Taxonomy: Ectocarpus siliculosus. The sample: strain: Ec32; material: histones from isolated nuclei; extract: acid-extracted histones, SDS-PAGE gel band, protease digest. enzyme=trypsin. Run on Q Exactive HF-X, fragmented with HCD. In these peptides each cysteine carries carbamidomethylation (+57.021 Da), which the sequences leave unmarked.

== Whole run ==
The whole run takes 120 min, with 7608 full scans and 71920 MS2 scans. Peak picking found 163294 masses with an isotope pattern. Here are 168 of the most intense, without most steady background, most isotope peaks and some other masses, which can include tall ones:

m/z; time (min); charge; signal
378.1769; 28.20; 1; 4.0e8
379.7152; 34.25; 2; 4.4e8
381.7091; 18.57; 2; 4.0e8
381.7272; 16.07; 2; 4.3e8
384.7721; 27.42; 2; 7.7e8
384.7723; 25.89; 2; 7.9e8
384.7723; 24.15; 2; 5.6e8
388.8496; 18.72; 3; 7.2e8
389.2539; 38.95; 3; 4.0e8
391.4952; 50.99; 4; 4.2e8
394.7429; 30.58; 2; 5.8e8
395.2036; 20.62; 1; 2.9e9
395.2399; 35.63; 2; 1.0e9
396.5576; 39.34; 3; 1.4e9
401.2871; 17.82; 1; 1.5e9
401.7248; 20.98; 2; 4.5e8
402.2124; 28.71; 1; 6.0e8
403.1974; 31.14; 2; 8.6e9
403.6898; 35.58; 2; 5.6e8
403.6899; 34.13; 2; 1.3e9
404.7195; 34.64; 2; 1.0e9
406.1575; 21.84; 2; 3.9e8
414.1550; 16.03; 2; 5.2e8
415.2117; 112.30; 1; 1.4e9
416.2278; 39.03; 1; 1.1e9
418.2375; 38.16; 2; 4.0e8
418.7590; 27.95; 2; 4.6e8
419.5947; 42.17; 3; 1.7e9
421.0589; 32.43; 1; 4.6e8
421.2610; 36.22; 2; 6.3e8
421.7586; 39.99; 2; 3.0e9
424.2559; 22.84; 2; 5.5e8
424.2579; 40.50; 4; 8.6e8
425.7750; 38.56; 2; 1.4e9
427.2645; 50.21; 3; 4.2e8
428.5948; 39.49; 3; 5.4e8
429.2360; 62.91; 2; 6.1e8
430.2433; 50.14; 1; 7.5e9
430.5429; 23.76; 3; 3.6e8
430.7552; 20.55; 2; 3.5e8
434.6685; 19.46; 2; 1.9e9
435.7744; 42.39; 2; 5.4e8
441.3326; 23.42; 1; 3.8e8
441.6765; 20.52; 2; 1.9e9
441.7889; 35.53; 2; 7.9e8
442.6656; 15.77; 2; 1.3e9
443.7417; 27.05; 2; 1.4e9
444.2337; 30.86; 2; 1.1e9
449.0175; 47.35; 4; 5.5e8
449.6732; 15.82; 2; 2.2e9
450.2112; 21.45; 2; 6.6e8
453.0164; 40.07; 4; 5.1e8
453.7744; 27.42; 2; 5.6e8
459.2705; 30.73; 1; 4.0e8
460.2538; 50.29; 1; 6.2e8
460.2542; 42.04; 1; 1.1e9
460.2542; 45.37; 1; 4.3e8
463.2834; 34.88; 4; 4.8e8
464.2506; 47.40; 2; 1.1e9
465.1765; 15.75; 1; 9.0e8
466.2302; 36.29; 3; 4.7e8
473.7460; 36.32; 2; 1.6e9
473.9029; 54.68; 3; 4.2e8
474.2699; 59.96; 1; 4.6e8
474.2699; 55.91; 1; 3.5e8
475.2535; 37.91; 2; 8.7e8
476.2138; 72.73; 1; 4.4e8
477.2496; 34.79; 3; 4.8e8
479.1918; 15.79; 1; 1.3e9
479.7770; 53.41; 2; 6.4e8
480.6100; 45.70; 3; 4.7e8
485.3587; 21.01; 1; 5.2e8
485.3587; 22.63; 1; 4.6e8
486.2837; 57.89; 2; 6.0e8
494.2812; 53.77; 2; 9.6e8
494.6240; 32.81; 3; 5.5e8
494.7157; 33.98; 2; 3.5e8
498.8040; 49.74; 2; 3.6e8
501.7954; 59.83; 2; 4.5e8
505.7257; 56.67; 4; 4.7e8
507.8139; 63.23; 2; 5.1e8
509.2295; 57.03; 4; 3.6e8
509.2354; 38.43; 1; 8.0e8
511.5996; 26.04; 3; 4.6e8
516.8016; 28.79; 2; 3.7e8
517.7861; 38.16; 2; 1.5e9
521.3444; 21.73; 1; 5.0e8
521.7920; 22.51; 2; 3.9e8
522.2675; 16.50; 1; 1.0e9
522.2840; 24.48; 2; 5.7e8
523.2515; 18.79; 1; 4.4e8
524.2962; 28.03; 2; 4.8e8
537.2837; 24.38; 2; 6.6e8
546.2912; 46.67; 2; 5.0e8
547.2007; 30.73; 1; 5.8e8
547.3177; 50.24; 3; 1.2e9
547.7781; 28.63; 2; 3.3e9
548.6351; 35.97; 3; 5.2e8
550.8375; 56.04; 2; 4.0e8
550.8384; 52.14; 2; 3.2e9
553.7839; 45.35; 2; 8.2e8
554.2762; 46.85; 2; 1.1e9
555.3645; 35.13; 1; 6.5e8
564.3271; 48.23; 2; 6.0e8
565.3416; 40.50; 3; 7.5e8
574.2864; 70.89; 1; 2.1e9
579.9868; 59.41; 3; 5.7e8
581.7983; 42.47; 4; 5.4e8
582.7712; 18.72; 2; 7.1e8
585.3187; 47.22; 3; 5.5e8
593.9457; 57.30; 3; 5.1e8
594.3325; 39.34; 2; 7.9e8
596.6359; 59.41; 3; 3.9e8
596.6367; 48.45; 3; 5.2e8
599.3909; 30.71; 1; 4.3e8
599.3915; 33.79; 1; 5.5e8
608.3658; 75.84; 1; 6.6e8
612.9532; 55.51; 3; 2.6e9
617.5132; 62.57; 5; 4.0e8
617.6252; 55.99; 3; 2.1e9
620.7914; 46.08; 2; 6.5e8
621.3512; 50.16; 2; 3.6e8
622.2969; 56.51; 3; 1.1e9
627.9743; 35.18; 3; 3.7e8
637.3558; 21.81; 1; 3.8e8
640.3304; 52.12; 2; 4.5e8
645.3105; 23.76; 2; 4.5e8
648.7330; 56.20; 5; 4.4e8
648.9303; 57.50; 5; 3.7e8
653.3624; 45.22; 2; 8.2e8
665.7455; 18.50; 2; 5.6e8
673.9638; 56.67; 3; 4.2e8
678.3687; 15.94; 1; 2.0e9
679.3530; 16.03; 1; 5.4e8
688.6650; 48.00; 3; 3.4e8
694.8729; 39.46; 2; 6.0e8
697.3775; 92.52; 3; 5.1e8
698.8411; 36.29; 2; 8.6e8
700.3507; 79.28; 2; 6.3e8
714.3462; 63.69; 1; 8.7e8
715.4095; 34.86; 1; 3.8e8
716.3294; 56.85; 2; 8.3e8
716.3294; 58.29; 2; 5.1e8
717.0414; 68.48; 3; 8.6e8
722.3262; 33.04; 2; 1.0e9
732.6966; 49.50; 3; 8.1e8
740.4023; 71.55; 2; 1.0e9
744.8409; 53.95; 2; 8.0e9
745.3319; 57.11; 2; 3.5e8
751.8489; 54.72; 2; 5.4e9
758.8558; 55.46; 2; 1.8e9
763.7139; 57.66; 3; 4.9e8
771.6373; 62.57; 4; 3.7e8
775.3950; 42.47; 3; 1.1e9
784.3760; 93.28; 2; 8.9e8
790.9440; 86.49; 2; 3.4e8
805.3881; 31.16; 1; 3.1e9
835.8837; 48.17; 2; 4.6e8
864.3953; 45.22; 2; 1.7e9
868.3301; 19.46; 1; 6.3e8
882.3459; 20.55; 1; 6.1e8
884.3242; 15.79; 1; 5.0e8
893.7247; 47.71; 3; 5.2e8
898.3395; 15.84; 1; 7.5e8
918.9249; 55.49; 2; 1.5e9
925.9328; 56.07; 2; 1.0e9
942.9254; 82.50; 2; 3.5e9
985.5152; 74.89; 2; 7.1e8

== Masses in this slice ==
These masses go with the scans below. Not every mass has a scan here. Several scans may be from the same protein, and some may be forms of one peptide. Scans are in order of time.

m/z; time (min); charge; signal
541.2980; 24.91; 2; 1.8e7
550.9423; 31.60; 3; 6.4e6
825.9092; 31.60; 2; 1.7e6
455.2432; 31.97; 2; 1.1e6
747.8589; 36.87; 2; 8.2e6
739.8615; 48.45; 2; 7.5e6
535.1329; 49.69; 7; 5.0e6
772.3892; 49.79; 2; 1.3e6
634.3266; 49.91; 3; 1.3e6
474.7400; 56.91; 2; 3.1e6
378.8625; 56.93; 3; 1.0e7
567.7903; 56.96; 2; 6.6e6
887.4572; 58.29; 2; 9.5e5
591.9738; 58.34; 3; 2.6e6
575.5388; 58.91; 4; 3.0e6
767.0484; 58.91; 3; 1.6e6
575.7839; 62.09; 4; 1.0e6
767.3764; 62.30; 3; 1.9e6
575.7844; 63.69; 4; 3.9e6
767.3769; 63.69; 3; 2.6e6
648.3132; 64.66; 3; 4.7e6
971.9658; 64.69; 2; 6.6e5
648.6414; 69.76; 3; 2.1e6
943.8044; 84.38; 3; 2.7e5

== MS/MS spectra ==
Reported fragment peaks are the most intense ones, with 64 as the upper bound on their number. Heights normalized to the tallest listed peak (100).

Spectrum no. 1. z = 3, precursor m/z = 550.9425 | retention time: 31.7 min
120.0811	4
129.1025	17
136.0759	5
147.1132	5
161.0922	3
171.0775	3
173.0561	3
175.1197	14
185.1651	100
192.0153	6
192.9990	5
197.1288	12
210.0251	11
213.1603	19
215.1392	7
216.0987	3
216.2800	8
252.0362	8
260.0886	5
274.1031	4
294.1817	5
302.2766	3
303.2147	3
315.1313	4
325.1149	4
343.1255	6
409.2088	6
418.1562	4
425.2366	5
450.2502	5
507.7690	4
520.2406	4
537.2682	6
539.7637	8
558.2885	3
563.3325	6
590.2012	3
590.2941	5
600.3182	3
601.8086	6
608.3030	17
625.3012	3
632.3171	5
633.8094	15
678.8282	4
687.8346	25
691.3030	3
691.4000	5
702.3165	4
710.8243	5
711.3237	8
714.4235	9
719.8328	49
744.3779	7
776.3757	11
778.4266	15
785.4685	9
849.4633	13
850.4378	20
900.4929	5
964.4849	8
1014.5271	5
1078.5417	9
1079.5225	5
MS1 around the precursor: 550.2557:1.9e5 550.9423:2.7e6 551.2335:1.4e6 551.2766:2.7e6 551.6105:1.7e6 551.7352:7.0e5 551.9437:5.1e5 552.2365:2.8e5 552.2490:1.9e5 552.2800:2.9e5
Fragment assignments:
m/z 173.06: int GD
m/z 175.12: y1
m/z 185.17: a2
m/z 213.16: b2
m/z 216.10: int TN
m/z 260.09: int GDS
m/z 274.10: int DAS
m/z 303.21: y2
m/z 418.16: int DSTN
m/z 425.24: y7 2+
m/z 450.25: y3
m/z 507.77: y9-CH4SO 2+
m/z 539.76: y9 2+
m/z 563.33: y4
m/z 590.29: y10 2+
m/z 601.81: y11-CH4SO 2+
m/z 625.30: y11-NH3 2+
m/z 633.81: y11 2+
m/z 687.83: y13-CH4SO 2+
m/z 691.40: y5
m/z 710.82: y13-H2O 2+
m/z 711.32: y13-NH3 2+
m/z 714.42: y6-CH4SO
m/z 719.83: y13 2+
m/z 744.38: y14-CH4SO 2+
m/z 776.38: y14 2+
m/z 778.43: y6
m/z 785.47: y7-CH4SO
m/z 849.46: y7
m/z 900.49: y8-CH4SO
m/z 964.48: y8
m/z 1078.54: y9
Putative peptide: VIGDSTNDASQLM[+15.9949]KR
Conf.: 99%
Source protein: Flagellar outer arm dynein 14 kDa light chain LC5 (Esi_0164_0065, D7FM89)

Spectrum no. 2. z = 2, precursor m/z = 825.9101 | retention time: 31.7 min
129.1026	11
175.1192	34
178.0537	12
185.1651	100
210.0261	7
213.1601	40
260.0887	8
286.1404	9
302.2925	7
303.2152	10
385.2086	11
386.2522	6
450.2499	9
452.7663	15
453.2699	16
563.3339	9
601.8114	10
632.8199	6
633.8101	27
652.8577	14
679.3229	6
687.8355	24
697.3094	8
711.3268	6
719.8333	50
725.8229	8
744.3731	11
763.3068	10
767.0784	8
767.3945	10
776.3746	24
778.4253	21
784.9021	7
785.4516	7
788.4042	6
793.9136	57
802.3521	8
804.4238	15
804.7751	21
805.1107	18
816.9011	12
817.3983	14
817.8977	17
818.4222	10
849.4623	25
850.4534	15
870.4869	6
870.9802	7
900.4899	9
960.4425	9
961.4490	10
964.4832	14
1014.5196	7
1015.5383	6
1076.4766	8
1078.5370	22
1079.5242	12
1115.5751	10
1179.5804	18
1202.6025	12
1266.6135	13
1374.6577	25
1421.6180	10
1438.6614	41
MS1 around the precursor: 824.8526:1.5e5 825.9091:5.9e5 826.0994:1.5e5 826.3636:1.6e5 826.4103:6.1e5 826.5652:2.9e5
Same neutral mass as scan 1, in a different charge state and at about the same time. The peaks in common include scan 1's y4, y6, y7, y8, y9, y11 2+, y13 2+ and y14 2+.
Fragment assignments:
m/z 175.12: y1
m/z 185.17: a2
m/z 213.16: b2
m/z 260.09: int GDS
m/z 286.14: int IGD
m/z 303.22: y2
m/z 385.21: b4
m/z 386.25: y3-CH4SO
m/z 450.25: y3
m/z 563.33: y4
m/z 601.81: y11-CH4SO 2+
m/z 633.81: y11 2+
m/z 687.84: y13-CH4SO 2+
m/z 711.33: y13-NH3 2+
m/z 719.83: y13 2+
m/z 744.37: y14-CH4SO 2+
m/z 776.37: y14 2+
m/z 778.43: y6
m/z 793.91: precursor-CH4SO 2+
m/z 802.35: b8
m/z 816.90: precursor-H2O 2+
m/z 817.40: precursor-NH3 2+
m/z 817.90: precursor-NH3 2+ 13C
m/z 849.46: y7
m/z 900.49: y8-CH4SO
m/z 964.48: y8
m/z 1078.54: y9
m/z 1115.58: y10-CH4SO
m/z 1179.58: y10
m/z 1266.61: y11
m/z 1374.66: y13-CH4SO
m/z 1438.66: y13
Putative peptide: VIGDSTNDASQLM[+15.9949]KR
Conf.: 99%
Source protein: Flagellar outer arm dynein 14 kDa light chain LC5 (Esi_0164_0065, D7FM89)

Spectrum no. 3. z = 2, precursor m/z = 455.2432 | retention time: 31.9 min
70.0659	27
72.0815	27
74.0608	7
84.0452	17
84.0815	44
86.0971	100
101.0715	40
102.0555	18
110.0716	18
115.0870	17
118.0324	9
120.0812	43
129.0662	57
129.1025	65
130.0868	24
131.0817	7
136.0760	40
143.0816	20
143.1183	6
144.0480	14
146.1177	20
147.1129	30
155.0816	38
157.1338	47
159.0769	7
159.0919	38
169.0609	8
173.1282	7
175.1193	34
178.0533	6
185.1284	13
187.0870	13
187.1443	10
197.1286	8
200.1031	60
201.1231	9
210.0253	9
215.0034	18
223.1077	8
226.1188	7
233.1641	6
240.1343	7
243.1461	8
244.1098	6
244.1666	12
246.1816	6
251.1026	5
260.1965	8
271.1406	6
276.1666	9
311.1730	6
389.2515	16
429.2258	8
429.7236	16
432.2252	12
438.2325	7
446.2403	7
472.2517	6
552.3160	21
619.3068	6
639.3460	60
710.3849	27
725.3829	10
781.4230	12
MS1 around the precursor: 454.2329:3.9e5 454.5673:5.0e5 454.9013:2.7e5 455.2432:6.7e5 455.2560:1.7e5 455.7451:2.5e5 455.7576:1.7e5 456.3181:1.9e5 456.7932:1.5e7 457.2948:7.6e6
Fragment assignments:
m/z 74.06: T immonium
m/z 86.10: L/I immonium
m/z 101.07: a2
m/z 129.07: b2
m/z 136.08: Y immonium
m/z 175.12: y1
m/z 200.10: b3
m/z 243.15: a4
m/z 271.14: b4
m/z 276.17: y2
m/z 311.17: y5-H2O 2+
m/z 389.25: y3
m/z 446.24: precursor-H2O 2+
m/z 552.32: y4
m/z 639.35: y5
m/z 710.38: y6
m/z 781.42: y7
Putative peptide: GAAASYLTR
Conf.: 99%
Source protein: Pescadillo homolog (Esi_0088_0044, D7G8B4)

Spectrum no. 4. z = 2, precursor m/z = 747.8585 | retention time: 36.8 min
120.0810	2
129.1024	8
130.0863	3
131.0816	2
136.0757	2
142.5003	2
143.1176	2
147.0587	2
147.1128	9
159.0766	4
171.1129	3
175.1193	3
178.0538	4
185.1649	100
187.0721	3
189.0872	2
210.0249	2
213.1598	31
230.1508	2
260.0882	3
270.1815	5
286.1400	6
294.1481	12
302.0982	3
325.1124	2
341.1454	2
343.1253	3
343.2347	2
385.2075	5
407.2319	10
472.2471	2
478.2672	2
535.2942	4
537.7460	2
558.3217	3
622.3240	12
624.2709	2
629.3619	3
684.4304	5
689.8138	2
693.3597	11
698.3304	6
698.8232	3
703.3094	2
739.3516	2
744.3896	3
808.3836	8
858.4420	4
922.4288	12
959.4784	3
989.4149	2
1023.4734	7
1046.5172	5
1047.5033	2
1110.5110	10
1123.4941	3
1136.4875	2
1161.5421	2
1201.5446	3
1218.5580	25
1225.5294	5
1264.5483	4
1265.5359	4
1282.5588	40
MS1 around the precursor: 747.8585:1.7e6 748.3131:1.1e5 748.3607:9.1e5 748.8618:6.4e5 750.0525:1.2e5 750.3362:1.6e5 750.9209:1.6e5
Against scan 2, this peptide measures about 156.10 Da lighter. Recurring here: that scan's b2 and b4. Shifted by that mass: that scan's y2 to 147.11 (y1 here), y3 to 294.15 (y2 here), y4 to 407.23 (y3 here), y6 to 622.32 (y5 here), y7 to 693.36 (y6 here).
Fragment assignments:
m/z 129.10: y1-H2O
m/z 130.09: y1-NH3
m/z 131.08: int AS-CO
m/z 143.12: int IG-CO
m/z 147.11: y1
m/z 159.08: int AS
m/z 171.11: int IG
m/z 185.16: a2
m/z 187.07: int DA
m/z 189.09: int ST
m/z 213.16: b2
m/z 230.15: y2-CH4SO
m/z 260.09: int GDS
m/z 270.18: b3
m/z 286.14: int IGD
m/z 294.15: y2
m/z 343.23: y3-CH4SO
m/z 385.21: b4
m/z 407.23: y3
m/z 535.29: y4
m/z 558.32: y5-CH4SO
m/z 622.32: y5
m/z 629.36: y6-CH4SO
m/z 689.81: y13-NH3 2+
m/z 693.36: y6
m/z 698.33: y13 2+
m/z 739.35: precursor-NH3 2+
m/z 744.39: y7-CH4SO
m/z 808.38: y7
m/z 922.43: y8
m/z 959.48: y9-CH4SO
m/z 1023.47: y9
m/z 1046.52: y10-CH4SO
m/z 1110.51: y10
m/z 1161.54: y11-CH4SO
m/z 1218.56: y12-CH4SO
m/z 1225.53: y11
m/z 1264.55: y12-H2O
m/z 1265.54: y12-NH3
m/z 1282.56: y12
Putative peptide: VIGDSTNDASQLM[+15.9949]K
Conf.: 99%
Source protein: Flagellar outer arm dynein 14 kDa light chain LC5 (Esi_0164_0065, D7FM89)

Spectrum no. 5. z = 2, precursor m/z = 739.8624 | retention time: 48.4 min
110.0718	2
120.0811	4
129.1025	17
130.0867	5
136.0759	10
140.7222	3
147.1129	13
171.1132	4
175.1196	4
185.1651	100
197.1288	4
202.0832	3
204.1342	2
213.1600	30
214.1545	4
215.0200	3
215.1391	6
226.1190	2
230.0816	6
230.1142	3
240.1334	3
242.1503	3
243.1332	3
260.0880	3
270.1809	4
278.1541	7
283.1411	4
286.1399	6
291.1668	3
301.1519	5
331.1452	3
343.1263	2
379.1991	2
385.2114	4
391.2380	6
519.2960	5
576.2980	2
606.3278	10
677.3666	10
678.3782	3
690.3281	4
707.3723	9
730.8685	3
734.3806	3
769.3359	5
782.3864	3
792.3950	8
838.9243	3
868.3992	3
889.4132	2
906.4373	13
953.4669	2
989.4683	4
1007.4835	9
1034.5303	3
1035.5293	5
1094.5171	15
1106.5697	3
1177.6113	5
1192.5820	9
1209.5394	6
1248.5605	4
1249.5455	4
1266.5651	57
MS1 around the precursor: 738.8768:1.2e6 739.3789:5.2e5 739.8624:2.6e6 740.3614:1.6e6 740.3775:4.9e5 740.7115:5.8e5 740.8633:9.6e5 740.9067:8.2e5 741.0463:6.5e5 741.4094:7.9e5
Against scan 4, this peptide measures about 15.99 Da lighter. Shared peaks include that scan's b2, b3, b4 and y1. Moved by the same mass: scan 4's y2 to 278.15, y3 to 391.24, y4 to 519.30, y5 to 606.33, y6 to 677.37.
Fragment assignments:
m/z 129.10: y1-H2O
m/z 130.09: y1-NH3
m/z 147.11: y1
m/z 171.11: int IG
m/z 185.17: a2
m/z 213.16: b2
m/z 214.15: int QL-CO
m/z 242.15: int QL
m/z 260.09: int GDS
m/z 270.18: b3
m/z 278.15: y2
m/z 286.14: int IGD
m/z 385.21: b4
m/z 391.24: y3
m/z 519.30: y4
m/z 606.33: y5
m/z 677.37: y6
m/z 690.33: y13 2+
m/z 792.40: y7
m/z 889.41: y8-NH3
m/z 906.44: y8
m/z 989.47: y9-H2O
m/z 1007.48: y9
m/z 1094.52: y10
m/z 1209.54: y11
m/z 1248.56: y12-H2O
m/z 1249.55: y12-NH3
m/z 1266.57: y12
Putative peptide: VIGDSTNDASQLMK
Conf.: 99%
Source protein: Flagellar outer arm dynein 14 kDa light chain LC5 (Esi_0164_0065, D7FM89)

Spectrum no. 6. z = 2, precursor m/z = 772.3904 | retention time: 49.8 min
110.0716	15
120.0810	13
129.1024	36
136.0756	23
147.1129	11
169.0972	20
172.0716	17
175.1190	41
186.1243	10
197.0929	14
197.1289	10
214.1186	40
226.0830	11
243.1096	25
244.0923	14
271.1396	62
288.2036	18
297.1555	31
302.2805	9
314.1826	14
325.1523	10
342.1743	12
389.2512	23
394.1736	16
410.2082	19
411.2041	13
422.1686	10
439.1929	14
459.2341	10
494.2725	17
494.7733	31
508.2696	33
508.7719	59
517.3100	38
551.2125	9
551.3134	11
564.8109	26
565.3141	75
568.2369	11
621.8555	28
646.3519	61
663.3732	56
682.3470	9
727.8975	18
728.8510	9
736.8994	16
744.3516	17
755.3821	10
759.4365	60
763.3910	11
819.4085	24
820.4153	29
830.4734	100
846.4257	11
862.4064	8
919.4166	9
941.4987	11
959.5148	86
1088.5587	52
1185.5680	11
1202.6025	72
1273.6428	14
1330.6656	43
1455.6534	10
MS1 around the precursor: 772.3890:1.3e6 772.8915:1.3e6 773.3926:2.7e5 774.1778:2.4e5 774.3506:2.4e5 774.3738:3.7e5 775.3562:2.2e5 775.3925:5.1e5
Fragment assignments:
m/z 172.07: int NG
m/z 175.12: y1
m/z 186.12: a2
m/z 197.09: b2-NH3
m/z 214.12: b2
m/z 226.08: int NE-H2O
m/z 243.11: int NGA
m/z 244.09: int NE
m/z 271.14: b3
m/z 288.20: y2
m/z 314.18: a4
m/z 325.15: b4-NH3
m/z 342.17: b4
m/z 389.25: y3
m/z 439.19: b5-NH3
m/z 517.31: y4
m/z 568.24: b6-NH3
m/z 646.35: y5
m/z 759.44: y6
m/z 763.39: precursor-H2O 2+
m/z 830.47: y7
m/z 941.50: y8-H2O
m/z 959.51: y8
m/z 1088.56: y9
m/z 1185.57: y10-NH3
m/z 1202.60: y10
m/z 1273.64: y11
m/z 1330.67: y12
Putative peptide: VNGANEEALEQTLR
Conf.: 99%
Source protein: Flagellar outer arm dynein 14 kDa light chain LC5 (Esi_0164_0065, D7FM89)

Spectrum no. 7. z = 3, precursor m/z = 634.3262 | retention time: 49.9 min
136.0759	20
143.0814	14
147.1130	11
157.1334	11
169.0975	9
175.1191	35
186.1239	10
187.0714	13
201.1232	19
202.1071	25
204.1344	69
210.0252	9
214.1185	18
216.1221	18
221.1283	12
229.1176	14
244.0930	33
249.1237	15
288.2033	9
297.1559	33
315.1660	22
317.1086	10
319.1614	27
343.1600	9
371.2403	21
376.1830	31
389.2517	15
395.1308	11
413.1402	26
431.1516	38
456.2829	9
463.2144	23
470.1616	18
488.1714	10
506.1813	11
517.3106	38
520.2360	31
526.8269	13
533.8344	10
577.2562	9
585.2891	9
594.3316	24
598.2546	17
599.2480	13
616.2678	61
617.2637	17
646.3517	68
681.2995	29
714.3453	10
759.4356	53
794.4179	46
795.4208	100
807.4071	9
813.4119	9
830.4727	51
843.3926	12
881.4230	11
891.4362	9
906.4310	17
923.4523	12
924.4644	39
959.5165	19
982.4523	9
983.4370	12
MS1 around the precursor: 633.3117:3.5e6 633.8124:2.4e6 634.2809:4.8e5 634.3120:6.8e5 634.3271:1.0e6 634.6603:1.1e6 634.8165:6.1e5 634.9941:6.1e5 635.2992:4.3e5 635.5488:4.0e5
Relative to scan 6, the neutral mass is about 357.19 Da heavier. The peaks in common include that scan's y1, y2, y3, y4, y5, y6, y7 and y8.
Fragment assignments:
m/z 175.12: y1
m/z 186.12: y3-H2O 2+
m/z 201.12: a2
m/z 229.12: b2
m/z 244.09: int N[+0.9840]GA
m/z 288.20: y2
m/z 315.17: y5-NH3 2+
m/z 343.16: int VN[+0.9840]GA
m/z 371.24: y3-H2O
m/z 389.25: y3
m/z 456.28: b4
m/z 463.21: b9-NH3 2+
m/z 517.31: y4
m/z 646.35: y5
m/z 714.35: y13-H2O 2+
m/z 759.44: y6
m/z 813.41: b8
m/z 830.47: y7
m/z 959.52: y8
Putative peptide: VEKVN[+0.9840]GANEEALEQTLR
Conf.: 80%
Alternatives: VEKVNGAN[+0.9840]EEALEQTLR - 20%
These differ only in where the modification sits.
Source protein: Flagellar outer arm dynein 14 kDa light chain LC5 (Esi_0164_0065, D7FM89)

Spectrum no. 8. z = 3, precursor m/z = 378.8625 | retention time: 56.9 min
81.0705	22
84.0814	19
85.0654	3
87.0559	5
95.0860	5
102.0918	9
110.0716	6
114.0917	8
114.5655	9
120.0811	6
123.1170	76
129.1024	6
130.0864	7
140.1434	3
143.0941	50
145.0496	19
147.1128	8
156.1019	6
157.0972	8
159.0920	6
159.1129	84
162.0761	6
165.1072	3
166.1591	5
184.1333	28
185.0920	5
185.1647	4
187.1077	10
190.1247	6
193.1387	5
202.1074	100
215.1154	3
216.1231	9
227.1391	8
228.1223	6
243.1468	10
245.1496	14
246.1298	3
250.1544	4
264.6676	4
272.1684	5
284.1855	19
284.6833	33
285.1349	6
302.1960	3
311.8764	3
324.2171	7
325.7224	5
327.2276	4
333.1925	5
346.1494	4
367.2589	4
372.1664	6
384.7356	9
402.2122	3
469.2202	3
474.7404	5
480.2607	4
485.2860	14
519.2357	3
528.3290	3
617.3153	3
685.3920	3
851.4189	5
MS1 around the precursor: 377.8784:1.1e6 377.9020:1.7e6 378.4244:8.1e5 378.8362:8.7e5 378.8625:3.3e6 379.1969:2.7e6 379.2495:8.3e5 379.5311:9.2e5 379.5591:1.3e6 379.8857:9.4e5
Fragment assignments:
m/z 84.08: K-NH3 immonium
m/z 110.07: H immonium
m/z 120.08: F immonium
m/z 129.10: y1-H2O
m/z 130.09: y1-NH3
m/z 147.11: y1
m/z 159.09: W immonium
m/z 159.11: a2
m/z 187.11: b2
m/z 333.19: y2
m/z 474.74: y7 2+
m/z 480.26: y3
m/z 617.32: y4
m/z 851.42: y6
Putative peptide: SVPSFHFWK
Conf.: 99%
Source protein: Flagellar outer arm dynein 14 kDa light chain LC5 (Esi_0164_0065, D7FM89)

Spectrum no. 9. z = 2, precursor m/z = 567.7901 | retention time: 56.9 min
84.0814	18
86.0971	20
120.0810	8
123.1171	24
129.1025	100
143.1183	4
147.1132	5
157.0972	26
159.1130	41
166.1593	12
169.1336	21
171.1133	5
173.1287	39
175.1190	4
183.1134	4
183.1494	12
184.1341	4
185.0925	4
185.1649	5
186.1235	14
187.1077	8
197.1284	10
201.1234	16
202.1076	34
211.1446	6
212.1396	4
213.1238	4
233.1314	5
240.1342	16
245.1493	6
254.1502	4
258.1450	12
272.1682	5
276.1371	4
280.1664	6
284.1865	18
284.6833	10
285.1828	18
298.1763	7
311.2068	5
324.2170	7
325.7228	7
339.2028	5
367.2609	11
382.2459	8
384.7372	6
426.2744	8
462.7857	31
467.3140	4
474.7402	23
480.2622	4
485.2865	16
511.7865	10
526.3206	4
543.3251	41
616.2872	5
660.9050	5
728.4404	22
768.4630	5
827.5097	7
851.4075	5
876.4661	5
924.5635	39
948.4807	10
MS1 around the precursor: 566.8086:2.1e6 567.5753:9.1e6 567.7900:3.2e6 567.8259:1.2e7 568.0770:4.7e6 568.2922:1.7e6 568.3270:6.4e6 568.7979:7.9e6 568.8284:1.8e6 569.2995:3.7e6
The same neutral mass as scan 8, in a different charge state and at about the same time. The peaks in common include that scan's b2, y1, y3 and y7 2+.
Fragment assignments:
m/z 84.08: K-NH3 immonium
m/z 120.08: F immonium
m/z 129.10: y1-H2O
m/z 147.11: y1
m/z 159.11: a2
m/z 187.11: b2
m/z 474.74: y7 2+
m/z 480.26: y3
m/z 948.48: y7
Putative peptide: SVPSFHFWK
Conf.: 90%
Source protein: Flagellar outer arm dynein 14 kDa light chain LC5 (Esi_0164_0065, D7FM89)
Likely co-fragmented peptide: GVTVIDM[+15.9949]KSPISVPVGKPTLGR, charge 4, m/z 567.58; its peaks: b2 157.10, y1 175.12, b3 258.15, y5 543.33, y7 728.44, y8 827.51, y9 924.56

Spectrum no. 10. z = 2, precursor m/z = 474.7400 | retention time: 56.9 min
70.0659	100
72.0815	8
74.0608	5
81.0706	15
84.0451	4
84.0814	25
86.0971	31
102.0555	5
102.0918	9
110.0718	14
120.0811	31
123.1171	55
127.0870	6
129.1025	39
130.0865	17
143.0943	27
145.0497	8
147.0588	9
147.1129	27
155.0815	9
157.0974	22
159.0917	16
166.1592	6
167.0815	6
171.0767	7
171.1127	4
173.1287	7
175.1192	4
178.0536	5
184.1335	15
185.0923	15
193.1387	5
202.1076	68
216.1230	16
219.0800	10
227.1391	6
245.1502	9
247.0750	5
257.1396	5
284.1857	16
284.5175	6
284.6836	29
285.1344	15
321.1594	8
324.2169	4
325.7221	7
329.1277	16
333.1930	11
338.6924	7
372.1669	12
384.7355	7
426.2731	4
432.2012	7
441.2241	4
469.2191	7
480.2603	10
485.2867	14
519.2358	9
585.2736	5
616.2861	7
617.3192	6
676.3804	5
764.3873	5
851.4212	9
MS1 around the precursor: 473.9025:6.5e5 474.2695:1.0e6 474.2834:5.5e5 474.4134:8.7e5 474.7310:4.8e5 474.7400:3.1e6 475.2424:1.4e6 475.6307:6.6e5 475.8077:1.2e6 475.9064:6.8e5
Compared with scan 8, the neutral mass is about 186.10 Da lighter. The two peak together, so the shorter may have broken off the longer in the ion source. Shared peaks include scan 8's y1, y2, y3, y4 and y6.
Fragment assignments:
m/z 70.07: P immonium
m/z 84.08: K-NH3 immonium
m/z 110.07: H immonium
m/z 120.08: F immonium
m/z 129.10: y1-H2O
m/z 130.09: y1-NH3
m/z 147.11: y1
m/z 157.10: a2
m/z 159.09: W immonium
m/z 167.08: b2-H2O
m/z 185.09: b2
m/z 333.19: y2
m/z 372.17: int SFH
m/z 432.20: int FHF
m/z 441.22: a4
m/z 469.22: b4
m/z 480.26: y3
m/z 519.24: int SFHF
m/z 616.29: b5
m/z 617.32: y4
m/z 764.39: y5
m/z 851.42: y6
Putative peptide: PSFHFWK
Conf.: 99%
Source protein: Flagellar outer arm dynein 14 kDa light chain LC5 (Esi_0164_0065, D7FM89)

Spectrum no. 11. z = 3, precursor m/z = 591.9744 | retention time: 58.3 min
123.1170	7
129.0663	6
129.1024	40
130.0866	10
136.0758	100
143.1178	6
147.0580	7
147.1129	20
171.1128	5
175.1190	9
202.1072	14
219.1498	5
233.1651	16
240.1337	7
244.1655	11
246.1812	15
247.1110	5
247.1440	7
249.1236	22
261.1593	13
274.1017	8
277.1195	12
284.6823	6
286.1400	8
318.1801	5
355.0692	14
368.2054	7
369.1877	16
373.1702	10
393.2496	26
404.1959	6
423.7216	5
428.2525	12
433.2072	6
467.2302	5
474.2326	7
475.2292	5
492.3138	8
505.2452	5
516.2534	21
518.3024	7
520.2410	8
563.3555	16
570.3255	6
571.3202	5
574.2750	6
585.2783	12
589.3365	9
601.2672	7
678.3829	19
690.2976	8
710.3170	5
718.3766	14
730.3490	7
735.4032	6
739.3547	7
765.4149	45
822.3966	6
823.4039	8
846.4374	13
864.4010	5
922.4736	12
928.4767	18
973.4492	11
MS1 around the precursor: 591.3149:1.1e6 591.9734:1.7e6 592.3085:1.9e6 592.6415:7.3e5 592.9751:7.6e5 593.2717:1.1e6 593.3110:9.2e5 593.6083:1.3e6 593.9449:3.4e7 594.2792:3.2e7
Fragment assignments:
m/z 129.10: y1-H2O
m/z 130.09: y1-NH3
m/z 136.08: Y immonium
m/z 143.12: int AV-CO
m/z 147.11: y1
m/z 171.11: int AV
m/z 219.15: int VF-CO
m/z 246.18: y2
m/z 247.14: int VF
m/z 249.12: a2
m/z 274.10: int SDA
m/z 277.12: b2
m/z 286.14: int DAV
m/z 318.18: int AVF
m/z 373.17: int SDAV
m/z 393.25: y3
m/z 423.72: b7 2+
m/z 433.21: int DAVF
m/z 492.31: y4
m/z 518.30: b4
m/z 563.36: y5
m/z 571.32: b5-H2O
m/z 589.34: b5
m/z 678.38: y6
m/z 718.38: b6
m/z 765.41: y7
m/z 846.44: b7
m/z 928.48: y8
Putative peptide: FEKLAEQYSDAVFVK
Conf.: 99%
Source protein: Flagellar outer arm dynein 14 kDa light chain LC5 (Esi_0164_0065, D7FM89)

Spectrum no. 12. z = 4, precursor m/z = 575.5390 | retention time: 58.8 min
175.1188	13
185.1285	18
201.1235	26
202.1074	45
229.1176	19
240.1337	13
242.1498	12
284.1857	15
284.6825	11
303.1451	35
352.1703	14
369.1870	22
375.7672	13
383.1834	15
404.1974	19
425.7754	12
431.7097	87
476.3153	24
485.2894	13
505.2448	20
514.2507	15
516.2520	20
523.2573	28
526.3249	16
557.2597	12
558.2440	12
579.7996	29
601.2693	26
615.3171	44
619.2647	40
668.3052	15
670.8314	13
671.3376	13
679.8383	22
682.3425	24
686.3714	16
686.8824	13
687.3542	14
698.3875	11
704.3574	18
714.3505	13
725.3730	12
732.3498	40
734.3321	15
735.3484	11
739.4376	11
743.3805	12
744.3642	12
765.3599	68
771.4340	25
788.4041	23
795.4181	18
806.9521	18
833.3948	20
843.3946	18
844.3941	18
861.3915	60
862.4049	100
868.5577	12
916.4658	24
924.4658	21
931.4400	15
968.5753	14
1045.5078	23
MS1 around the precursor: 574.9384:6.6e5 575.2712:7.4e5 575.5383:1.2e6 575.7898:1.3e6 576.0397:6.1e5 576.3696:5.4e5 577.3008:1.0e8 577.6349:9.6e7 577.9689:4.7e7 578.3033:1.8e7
Fragment assignments:
m/z 201.12: a2
m/z 229.12: b2
m/z 303.15: y2
m/z 514.25: y8-H2O 2+
m/z 523.26: y8 2+
m/z 579.80: y9 2+
m/z 615.32: y10 2+
m/z 670.83: y11-H2O 2+
m/z 671.34: y11-H2O 2+ 13C
m/z 679.84: y11 2+
m/z 687.35: y5
m/z 698.39: b7
m/z 735.35: y12-H2O 2+
m/z 744.36: y12 2+
m/z 788.40: y6
m/z 916.47: y7
m/z 1045.51: y8
Putative peptide: VEKVNGANEEALEQTLRDFH
Conf.: 99%
Source protein: Flagellar outer arm dynein 14 kDa light chain LC5 (Esi_0164_0065, D7FM89)

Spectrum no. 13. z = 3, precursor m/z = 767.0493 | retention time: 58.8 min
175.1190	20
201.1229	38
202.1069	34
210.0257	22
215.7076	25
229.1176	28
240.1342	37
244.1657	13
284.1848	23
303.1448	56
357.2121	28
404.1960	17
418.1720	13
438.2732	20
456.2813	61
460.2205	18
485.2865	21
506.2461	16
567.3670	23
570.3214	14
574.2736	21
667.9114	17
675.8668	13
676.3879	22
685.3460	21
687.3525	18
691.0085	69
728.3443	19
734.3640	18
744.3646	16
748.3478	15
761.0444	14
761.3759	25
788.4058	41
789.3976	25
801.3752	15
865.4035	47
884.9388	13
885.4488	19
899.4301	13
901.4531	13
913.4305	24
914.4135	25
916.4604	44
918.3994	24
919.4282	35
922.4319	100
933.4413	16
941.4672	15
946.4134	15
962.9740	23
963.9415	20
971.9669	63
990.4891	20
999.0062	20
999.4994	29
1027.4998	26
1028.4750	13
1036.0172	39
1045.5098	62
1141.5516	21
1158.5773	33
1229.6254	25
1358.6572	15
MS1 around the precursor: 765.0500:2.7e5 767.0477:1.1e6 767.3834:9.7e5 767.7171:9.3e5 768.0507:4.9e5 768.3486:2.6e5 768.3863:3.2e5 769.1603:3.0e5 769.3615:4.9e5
The same neutral mass as scan 12, in a different charge state and at about the same time. The peaks in common include that scan's b2, y2, y5, y6, y7, y8 and y12 2+.
Fragment assignments:
m/z 201.12: a2
m/z 229.12: b2
m/z 303.14: y2
m/z 357.21: b3
m/z 418.17: y3
m/z 438.27: b4-H2O
m/z 456.28: b4
m/z 570.32: b5
m/z 574.27: y4
m/z 687.35: y5
m/z 691.01: y18 3+
m/z 744.36: y12 2+
m/z 761.04: precursor-H2O 3+
m/z 761.38: precursor-NH3 3+
m/z 788.41: y6
m/z 801.38: y13 2+
m/z 865.40: y15 2+
m/z 899.43: y7-NH3
m/z 913.43: y16-H2O 2+
m/z 916.46: y7
m/z 922.43: y16 2+
m/z 941.47: b9
m/z 962.97: y17-H2O 2+
m/z 971.97: y17 2+
m/z 990.49: b18-NH3 2+
m/z 999.01: b18 2+
m/z 999.50: b18 2+ 13C
m/z 1027.50: y8-H2O
m/z 1028.48: y8-NH3
m/z 1036.02: y18 2+
m/z 1045.51: y8
m/z 1141.55: b11
m/z 1158.58: y9
m/z 1229.63: y10
m/z 1358.66: y11
Putative peptide: VEKVNGANEEALEQTLRDFH
Conf.: 99%
Source protein: Flagellar outer arm dynein 14 kDa light chain LC5 (Esi_0164_0065, D7FM89)

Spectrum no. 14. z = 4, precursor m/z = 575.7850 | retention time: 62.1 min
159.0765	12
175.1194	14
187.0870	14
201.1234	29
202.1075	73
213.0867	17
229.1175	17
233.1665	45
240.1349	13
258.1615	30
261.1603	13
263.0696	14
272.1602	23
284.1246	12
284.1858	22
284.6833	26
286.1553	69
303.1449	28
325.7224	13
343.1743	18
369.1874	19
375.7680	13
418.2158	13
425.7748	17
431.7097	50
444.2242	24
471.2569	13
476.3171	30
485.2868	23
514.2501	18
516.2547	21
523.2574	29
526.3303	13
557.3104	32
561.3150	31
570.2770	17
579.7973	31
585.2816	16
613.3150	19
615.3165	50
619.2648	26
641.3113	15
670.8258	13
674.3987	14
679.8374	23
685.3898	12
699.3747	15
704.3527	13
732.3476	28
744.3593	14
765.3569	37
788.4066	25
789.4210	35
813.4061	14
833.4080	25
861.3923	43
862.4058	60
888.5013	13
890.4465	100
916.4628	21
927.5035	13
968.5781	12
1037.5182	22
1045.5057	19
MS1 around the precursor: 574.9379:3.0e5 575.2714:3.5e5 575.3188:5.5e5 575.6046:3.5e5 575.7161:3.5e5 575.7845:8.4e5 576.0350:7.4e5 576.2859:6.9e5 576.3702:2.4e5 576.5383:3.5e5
Relative to scan 12, this peptide measures about 0.98 Da heavier. The peaks in common include scan 12's y6, y7, y8, y8 2+, y9 2+, y10 2+, y11 2+ and y12 2+.
Fragment assignments:
m/z 201.12: a2
m/z 229.12: b2
m/z 286.16: b5 2+
m/z 303.14: y2
m/z 514.25: y8-H2O 2+
m/z 523.26: y8 2+
m/z 579.80: y9 2+
m/z 615.32: y10 2+
m/z 670.83: y11-H2O 2+
m/z 679.84: y11 2+
m/z 744.36: y12 2+
m/z 788.41: y6
m/z 813.41: b8
m/z 916.46: y7
m/z 1045.51: y8
Putative peptide: VEKVN[+0.9840]GANEEALEQTLRDFH
Conf.: 85%
Source protein: Flagellar outer arm dynein 14 kDa light chain LC5 (Esi_0164_0065, D7FM89)

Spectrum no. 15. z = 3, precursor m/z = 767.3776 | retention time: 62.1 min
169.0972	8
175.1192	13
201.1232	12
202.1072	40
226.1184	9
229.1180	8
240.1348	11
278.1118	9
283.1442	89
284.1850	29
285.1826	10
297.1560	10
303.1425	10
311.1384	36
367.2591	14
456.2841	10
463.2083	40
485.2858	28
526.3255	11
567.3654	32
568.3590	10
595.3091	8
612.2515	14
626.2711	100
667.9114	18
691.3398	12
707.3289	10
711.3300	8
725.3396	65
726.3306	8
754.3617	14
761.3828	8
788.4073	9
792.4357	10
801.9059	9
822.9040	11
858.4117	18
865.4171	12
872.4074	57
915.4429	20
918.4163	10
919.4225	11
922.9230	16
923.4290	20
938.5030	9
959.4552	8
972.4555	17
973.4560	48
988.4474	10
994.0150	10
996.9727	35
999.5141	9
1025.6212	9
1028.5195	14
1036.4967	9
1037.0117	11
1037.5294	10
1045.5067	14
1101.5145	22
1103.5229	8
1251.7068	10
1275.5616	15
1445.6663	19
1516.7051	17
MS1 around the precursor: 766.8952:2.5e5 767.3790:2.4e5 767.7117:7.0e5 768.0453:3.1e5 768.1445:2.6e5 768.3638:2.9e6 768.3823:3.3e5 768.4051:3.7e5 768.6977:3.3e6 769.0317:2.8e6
Same neutral mass as scan 14, in a different charge state and at about the same time. The peaks in common include scan 14's b2, y2, y6 and y8.
Fragment assignments:
m/z 201.12: a2
m/z 229.12: b2
m/z 303.14: y2
m/z 456.28: b4
m/z 463.21: b9-NH3 2+
m/z 691.34: y18 3+
m/z 761.38: precursor-H2O 3+
m/z 788.41: y6
m/z 865.42: y15 2+
m/z 922.92: y16 2+
m/z 923.43: y16 2+ 13C
m/z 972.46: y17 2+
m/z 1036.50: y18 2+
m/z 1045.51: y8
Putative peptide: VEKVN[+0.9840]GANEEALEQTLRDFH
Conf.: 65%
Source protein: Flagellar outer arm dynein 14 kDa light chain LC5 (Esi_0164_0065, D7FM89), if the peptide is right

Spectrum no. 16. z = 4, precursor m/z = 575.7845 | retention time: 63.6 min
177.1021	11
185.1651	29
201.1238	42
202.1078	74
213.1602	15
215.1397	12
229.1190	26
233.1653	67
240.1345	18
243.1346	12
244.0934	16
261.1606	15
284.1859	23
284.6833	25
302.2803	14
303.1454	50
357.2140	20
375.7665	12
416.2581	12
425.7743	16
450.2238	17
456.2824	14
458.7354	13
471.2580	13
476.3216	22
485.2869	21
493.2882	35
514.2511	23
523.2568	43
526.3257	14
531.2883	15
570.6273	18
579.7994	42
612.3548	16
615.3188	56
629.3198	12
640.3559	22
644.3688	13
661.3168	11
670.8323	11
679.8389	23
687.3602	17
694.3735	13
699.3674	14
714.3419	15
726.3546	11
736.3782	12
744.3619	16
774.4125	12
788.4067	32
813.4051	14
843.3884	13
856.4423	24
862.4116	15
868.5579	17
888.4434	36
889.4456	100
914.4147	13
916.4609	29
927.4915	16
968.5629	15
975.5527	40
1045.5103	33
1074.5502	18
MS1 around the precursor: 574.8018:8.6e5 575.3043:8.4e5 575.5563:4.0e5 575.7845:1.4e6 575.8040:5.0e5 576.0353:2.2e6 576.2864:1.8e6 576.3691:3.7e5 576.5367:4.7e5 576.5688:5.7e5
Same precursor as scan 14, but 2 min later. Recurring here: that scan's y6, y7, y8, y8 2+, y9 2+, y10 2+, y11 2+ and y12 2+.
Fragment assignments:
m/z 201.12: a2
m/z 229.12: b2
m/z 244.09: int N[+0.9840]GA
m/z 303.15: y2
m/z 357.21: b3
m/z 450.22: y7-NH3 2+
m/z 456.28: b4
m/z 458.74: y7 2+
m/z 514.25: y8-H2O 2+
m/z 523.26: y8 2+
m/z 579.80: y9 2+
m/z 615.32: y10 2+
m/z 670.83: y11-H2O 2+
m/z 679.84: y11 2+
m/z 687.36: y5
m/z 699.37: b7
m/z 744.36: y12 2+
m/z 788.41: y6
m/z 813.41: b8
m/z 914.41: y16-NH3 2+
m/z 916.46: y7
m/z 1045.51: y8
Putative peptide: VEKVN[+0.9840]GANEEALEQTLRDFH
Conf.: 90%
Source protein: Flagellar outer arm dynein 14 kDa light chain LC5 (Esi_0164_0065, D7FM89)

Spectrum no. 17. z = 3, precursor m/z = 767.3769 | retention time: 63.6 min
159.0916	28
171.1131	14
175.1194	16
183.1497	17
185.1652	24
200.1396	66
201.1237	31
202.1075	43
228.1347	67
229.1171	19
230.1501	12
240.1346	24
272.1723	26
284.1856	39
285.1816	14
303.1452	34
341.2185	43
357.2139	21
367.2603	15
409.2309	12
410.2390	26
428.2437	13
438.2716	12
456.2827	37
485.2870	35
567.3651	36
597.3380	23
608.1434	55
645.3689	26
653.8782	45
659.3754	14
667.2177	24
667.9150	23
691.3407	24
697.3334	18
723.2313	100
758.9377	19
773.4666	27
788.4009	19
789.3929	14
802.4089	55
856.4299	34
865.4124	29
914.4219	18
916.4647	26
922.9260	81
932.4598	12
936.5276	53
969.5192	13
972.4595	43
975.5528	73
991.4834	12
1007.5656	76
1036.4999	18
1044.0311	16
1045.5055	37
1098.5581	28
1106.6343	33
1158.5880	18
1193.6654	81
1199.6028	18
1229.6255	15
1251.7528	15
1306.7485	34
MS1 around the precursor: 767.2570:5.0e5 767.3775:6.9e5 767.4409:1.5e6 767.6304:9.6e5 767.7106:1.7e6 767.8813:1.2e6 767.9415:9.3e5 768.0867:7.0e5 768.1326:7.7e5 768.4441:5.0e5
The same neutral mass as scan 16, at another charge and at about the same time. Recurring here: that scan's b2, b3, b4, y2, y6, y7 and y8.
Fragment assignments:
m/z 201.12: a2
m/z 229.12: b2
m/z 303.15: y2
m/z 357.21: b3
m/z 438.27: b4-H2O
m/z 456.28: b4
m/z 691.34: y18 3+
m/z 788.40: y6
m/z 865.41: y15 2+
m/z 914.42: y16-NH3 2+
m/z 916.46: y7
m/z 922.93: y16 2+
m/z 972.46: y17 2+
m/z 1036.50: y18 2+
m/z 1045.51: y8
m/z 1158.59: y9
m/z 1229.63: y10
Putative peptide: VEKVN[+0.9840]GANEEALEQTLRDFH
Conf.: 95%
Source protein: Flagellar outer arm dynein 14 kDa light chain LC5 (Esi_0164_0065, D7FM89)

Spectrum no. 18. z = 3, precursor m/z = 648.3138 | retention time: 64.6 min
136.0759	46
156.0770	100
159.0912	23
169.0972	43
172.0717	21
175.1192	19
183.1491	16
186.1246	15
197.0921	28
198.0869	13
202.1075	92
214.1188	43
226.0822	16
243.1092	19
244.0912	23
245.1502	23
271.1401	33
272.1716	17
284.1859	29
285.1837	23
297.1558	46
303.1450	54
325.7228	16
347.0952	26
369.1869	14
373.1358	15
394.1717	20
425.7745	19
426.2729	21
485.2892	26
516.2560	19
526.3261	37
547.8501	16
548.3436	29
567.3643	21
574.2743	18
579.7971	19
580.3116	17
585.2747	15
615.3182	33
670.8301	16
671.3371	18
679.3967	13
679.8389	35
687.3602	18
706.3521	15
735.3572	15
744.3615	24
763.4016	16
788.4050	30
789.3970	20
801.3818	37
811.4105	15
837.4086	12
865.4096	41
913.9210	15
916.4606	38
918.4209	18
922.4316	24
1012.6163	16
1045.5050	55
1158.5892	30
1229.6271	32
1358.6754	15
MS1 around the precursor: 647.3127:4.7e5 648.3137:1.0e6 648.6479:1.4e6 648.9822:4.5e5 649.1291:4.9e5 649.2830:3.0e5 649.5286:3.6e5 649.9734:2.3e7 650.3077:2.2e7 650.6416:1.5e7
Against scan 13, the neutral mass is about 356.21 Da lighter. Recurring here: that scan's y8, y9, y10, y11, y12 2+, y13 2+, y15 2+ and y16 2+. Moved by the same mass: scan 13's b5 to 214.12 (b2 here).
Fragment assignments:
m/z 156.08: y1
m/z 172.07: int NG
m/z 186.12: a2
m/z 197.09: b2-NH3
m/z 214.12: b2
m/z 226.08: int NE-H2O
m/z 243.11: int NGA
m/z 244.09: int NE
m/z 271.14: b3
m/z 303.15: y2
m/z 373.14: int NEE
m/z 574.27: y4
m/z 579.80: y9 2+
m/z 615.32: y10 2+
m/z 670.83: y11-H2O 2+
m/z 671.34: y11-H2O 2+ 13C
m/z 679.84: y11 2+
m/z 687.36: y5
m/z 735.36: y12-H2O 2+
m/z 744.36: y12 2+
m/z 788.41: y6
m/z 801.38: y13 2+
m/z 865.41: y15 2+
m/z 913.92: y16-NH3 2+
m/z 916.46: y7
m/z 922.43: y16 2+
m/z 1045.51: y8
m/z 1158.59: y9
m/z 1229.63: y10
m/z 1358.68: y11
Putative peptide: VNGANEEALEQTLRDFH
Conf.: 99%
Source protein: Flagellar outer arm dynein 14 kDa light chain LC5 (Esi_0164_0065, D7FM89)

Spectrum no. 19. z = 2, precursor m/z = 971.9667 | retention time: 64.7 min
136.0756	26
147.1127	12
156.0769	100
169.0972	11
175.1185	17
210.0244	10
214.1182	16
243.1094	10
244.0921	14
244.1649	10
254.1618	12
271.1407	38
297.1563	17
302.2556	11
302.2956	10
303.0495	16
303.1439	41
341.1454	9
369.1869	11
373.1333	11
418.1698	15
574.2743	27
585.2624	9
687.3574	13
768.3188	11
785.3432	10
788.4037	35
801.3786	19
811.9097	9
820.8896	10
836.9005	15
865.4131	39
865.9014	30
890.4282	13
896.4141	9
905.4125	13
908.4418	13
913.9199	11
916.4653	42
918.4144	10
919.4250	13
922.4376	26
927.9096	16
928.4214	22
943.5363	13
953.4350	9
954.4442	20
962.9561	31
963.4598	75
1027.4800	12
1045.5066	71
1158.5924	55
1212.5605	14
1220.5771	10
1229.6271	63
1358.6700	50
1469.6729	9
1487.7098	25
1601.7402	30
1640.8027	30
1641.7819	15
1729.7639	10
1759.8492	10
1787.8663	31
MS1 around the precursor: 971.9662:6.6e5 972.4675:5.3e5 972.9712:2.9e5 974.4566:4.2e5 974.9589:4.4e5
The same neutral mass as scan 18, at another charge and at about the same time. Shared peaks include scan 18's y7, y8, y9, y10, y11, y13 2+, y15 2+ and y16 2+.
Fragment assignments:
m/z 156.08: y1
m/z 214.12: b2
m/z 243.11: int NGA
m/z 244.09: int NE
m/z 271.14: b3
m/z 303.14: y2
m/z 373.13: int NEE
m/z 418.17: y3
m/z 574.27: y4
m/z 585.26: b6
m/z 687.36: y5
m/z 768.32: b8-NH3
m/z 785.34: b8
m/z 788.40: y6
m/z 801.38: y13 2+
m/z 820.89: b15 2+
m/z 836.90: y14 2+
m/z 865.41: y15 2+
m/z 913.92: y16-NH3 2+
m/z 916.47: y7
m/z 922.44: y16 2+
m/z 962.96: precursor-H2O 2+
m/z 963.46: precursor-NH3 2+
m/z 1027.48: b10
m/z 1045.51: y8
m/z 1158.59: y9
m/z 1229.63: y10
m/z 1358.67: y11
m/z 1487.71: y12
m/z 1601.74: y13
m/z 1640.80: b15
m/z 1787.87: b16
Putative peptide: VNGANEEALEQTLRDFH
Conf.: 99%
Source protein: Flagellar outer arm dynein 14 kDa light chain LC5 (Esi_0164_0065, D7FM89)

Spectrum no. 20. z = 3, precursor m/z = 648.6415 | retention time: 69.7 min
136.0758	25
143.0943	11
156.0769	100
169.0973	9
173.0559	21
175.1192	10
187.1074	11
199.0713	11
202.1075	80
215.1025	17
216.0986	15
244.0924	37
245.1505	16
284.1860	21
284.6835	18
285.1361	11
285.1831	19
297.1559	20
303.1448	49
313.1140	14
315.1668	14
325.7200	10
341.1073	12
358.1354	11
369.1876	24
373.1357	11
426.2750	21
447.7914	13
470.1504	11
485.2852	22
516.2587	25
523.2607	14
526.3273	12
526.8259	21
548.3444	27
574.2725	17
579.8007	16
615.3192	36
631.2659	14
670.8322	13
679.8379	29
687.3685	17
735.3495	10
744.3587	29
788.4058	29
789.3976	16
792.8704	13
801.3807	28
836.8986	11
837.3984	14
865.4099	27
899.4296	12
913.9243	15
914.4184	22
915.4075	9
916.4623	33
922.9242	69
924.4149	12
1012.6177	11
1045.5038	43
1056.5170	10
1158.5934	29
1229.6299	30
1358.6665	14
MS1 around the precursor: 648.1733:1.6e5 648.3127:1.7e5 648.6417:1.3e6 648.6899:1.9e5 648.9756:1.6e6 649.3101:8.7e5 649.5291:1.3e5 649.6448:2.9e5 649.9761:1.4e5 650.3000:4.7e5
Compared with scan 18, the neutral mass is about 0.98 Da heavier. Shared peaks include that scan's y9 2+, y10, y10 2+, y11, y11 2+, y12 2+, y13 2+ and y15 2+. Moved by the same mass, divided by the ion's charge: that scan's b2 to 215.10, y16 2+ to 922.92.
Fragment assignments:
m/z 156.08: y1
m/z 173.06: int N[+0.9840]G
m/z 187.11: a2
m/z 215.10: b2
m/z 216.10: int NE-CO
m/z 244.09: int NE
m/z 285.14: y2-H2O
m/z 303.14: y2
m/z 358.14: int N[+0.9840]GAN
m/z 373.14: int NEE
m/z 523.26: y8 2+
m/z 574.27: y4
m/z 579.80: y9 2+
m/z 615.32: y10 2+
m/z 670.83: y11-H2O 2+
m/z 679.84: y11 2+
m/z 735.35: y12-H2O 2+
m/z 744.36: y12 2+
m/z 788.41: y6
m/z 792.87: y13-NH3 2+
m/z 801.38: y13 2+
m/z 836.90: y14 2+
m/z 837.40: y14 2+ 13C
m/z 865.41: y15 2+
m/z 899.43: y7-NH3
m/z 913.92: y16-H2O 2+
m/z 914.42: y16-NH3 2+
m/z 916.46: y7
m/z 922.92: y16 2+
m/z 1045.50: y8
m/z 1158.59: y9
m/z 1229.63: y10
m/z 1358.67: y11
Putative peptide: VN[+0.9840]GANEEALEQTLRDFH
Conf.: 99%
Source protein: Flagellar outer arm dynein 14 kDa light chain LC5 (Esi_0164_0065, D7FM89)

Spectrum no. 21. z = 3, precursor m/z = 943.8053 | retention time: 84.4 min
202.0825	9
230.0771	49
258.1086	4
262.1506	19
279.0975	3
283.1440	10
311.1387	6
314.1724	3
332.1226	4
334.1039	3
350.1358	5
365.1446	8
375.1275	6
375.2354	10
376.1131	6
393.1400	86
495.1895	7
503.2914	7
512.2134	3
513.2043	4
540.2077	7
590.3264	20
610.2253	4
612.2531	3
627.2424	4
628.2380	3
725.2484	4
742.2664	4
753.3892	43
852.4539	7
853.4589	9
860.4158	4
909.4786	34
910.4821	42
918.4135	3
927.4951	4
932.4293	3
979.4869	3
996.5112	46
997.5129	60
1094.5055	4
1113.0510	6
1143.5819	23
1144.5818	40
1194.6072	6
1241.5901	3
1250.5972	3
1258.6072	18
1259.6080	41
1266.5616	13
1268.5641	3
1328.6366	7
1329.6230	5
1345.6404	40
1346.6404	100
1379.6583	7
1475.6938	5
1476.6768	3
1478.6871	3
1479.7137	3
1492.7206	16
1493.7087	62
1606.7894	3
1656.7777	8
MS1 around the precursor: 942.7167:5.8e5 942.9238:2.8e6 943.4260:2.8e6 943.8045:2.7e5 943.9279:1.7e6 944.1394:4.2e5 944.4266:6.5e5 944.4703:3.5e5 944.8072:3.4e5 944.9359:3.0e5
Fragment assignments:
m/z 314.17: b3
m/z 853.46: y16 2+
m/z 1094.51: y10
m/z 1113.05: y21 2+
m/z 1194.61: y22 2+
m/z 1258.61: y23 2+
m/z 1266.56: y12
m/z 1379.66: y13
m/z 1478.69: y14
m/z 1606.79: y15
Putative peptide: LAEQYSDAVFVKVIGDSTNDASQLMK
Conf.: 90%
Source protein: Flagellar outer arm dynein 14 kDa light chain LC5 (Esi_0164_0065, D7FM89)
Likely co-fragmented peptide: NDYFSDFSGVYSQISR, charge 2, m/z 942.92; its peaks: b2 230.08, y2 262.15, y3 375.24, b3 393.14, y4 503.29, b4 540.21, y5 590.33, b5 627.24, b6 742.27, y6 753.39, y7 852.45, y8 909.48, y9 996.51, y10 1143.58, y12 1345.64

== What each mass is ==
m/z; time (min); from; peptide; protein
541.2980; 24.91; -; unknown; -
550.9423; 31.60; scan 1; VIGDSTNDASQLM[+15.9949]KR; Flagellar outer arm dynein 14 kDa light chain LC5 (D7FM89)
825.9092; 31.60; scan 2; VIGDSTNDASQLM[+15.9949]KR; Flagellar outer arm dynein 14 kDa light chain LC5 (D7FM89)
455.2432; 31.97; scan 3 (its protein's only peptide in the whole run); GAAASYLTR; Pescadillo homolog (D7G8B4) (rests on one peptide)
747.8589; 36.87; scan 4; VIGDSTNDASQLM[+15.9949]K; Flagellar outer arm dynein 14 kDa light chain LC5 (D7FM89)
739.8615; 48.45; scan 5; VIGDSTNDASQLMK; Flagellar outer arm dynein 14 kDa light chain LC5 (D7FM89)
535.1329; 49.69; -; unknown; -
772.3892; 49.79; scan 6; VNGANEEALEQTLR; Flagellar outer arm dynein 14 kDa light chain LC5 (D7FM89)
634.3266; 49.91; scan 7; VEKVN[+0.9840]GANEEALEQTLR (site uncertain); Flagellar outer arm dynein 14 kDa light chain LC5 (D7FM89)
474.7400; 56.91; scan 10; PSFHFWK; Flagellar outer arm dynein 14 kDa light chain LC5 (D7FM89)
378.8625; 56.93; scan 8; SVPSFHFWK; Flagellar outer arm dynein 14 kDa light chain LC5 (D7FM89)
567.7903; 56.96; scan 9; SVPSFHFWK; Flagellar outer arm dynein 14 kDa light chain LC5 (D7FM89)
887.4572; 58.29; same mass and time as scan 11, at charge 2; FEKLAEQYSDAVFVK; Flagellar outer arm dynein 14 kDa light chain LC5 (D7FM89)
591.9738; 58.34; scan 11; FEKLAEQYSDAVFVK; Flagellar outer arm dynein 14 kDa light chain LC5 (D7FM89)
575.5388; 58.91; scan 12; VEKVNGANEEALEQTLRDFH; Flagellar outer arm dynein 14 kDa light chain LC5 (D7FM89)
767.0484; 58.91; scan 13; VEKVNGANEEALEQTLRDFH; Flagellar outer arm dynein 14 kDa light chain LC5 (D7FM89)
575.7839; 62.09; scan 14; VEKVN[+0.9840]GANEEALEQTLRDFH; Flagellar outer arm dynein 14 kDa light chain LC5 (D7FM89)
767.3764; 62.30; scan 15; VEKVN[+0.9840]GANEEALEQTLRDFH (uncertain); Flagellar outer arm dynein 14 kDa light chain LC5 (D7FM89), if the peptide is right
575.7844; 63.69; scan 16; VEKVN[+0.9840]GANEEALEQTLRDFH; Flagellar outer arm dynein 14 kDa light chain LC5 (D7FM89)
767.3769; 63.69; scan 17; VEKVN[+0.9840]GANEEALEQTLRDFH; Flagellar outer arm dynein 14 kDa light chain LC5 (D7FM89)
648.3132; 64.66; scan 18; VNGANEEALEQTLRDFH; Flagellar outer arm dynein 14 kDa light chain LC5 (D7FM89)
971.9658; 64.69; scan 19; VNGANEEALEQTLRDFH; Flagellar outer arm dynein 14 kDa light chain LC5 (D7FM89)
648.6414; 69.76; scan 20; VN[+0.9840]GANEEALEQTLRDFH; Flagellar outer arm dynein 14 kDa light chain LC5 (D7FM89)
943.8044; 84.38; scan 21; LAEQYSDAVFVKVIGDSTNDASQLMK; Flagellar outer arm dynein 14 kDa light chain LC5 (D7FM89)

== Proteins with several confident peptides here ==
- Scans 1, 2, 4, 5, 6, 7, 8, 9, 10, 11, 12, 13, 14, 16, 17, 18, 19, 20 and 21: 10 peptides of Flagellar outer arm dynein 14 kDa light chain LC5 (Esi_0164_0065, D7FM89). These scans cover residues 57-86, 91-99 and 104-123 of its 123 residues. Scan 15 may belong here too.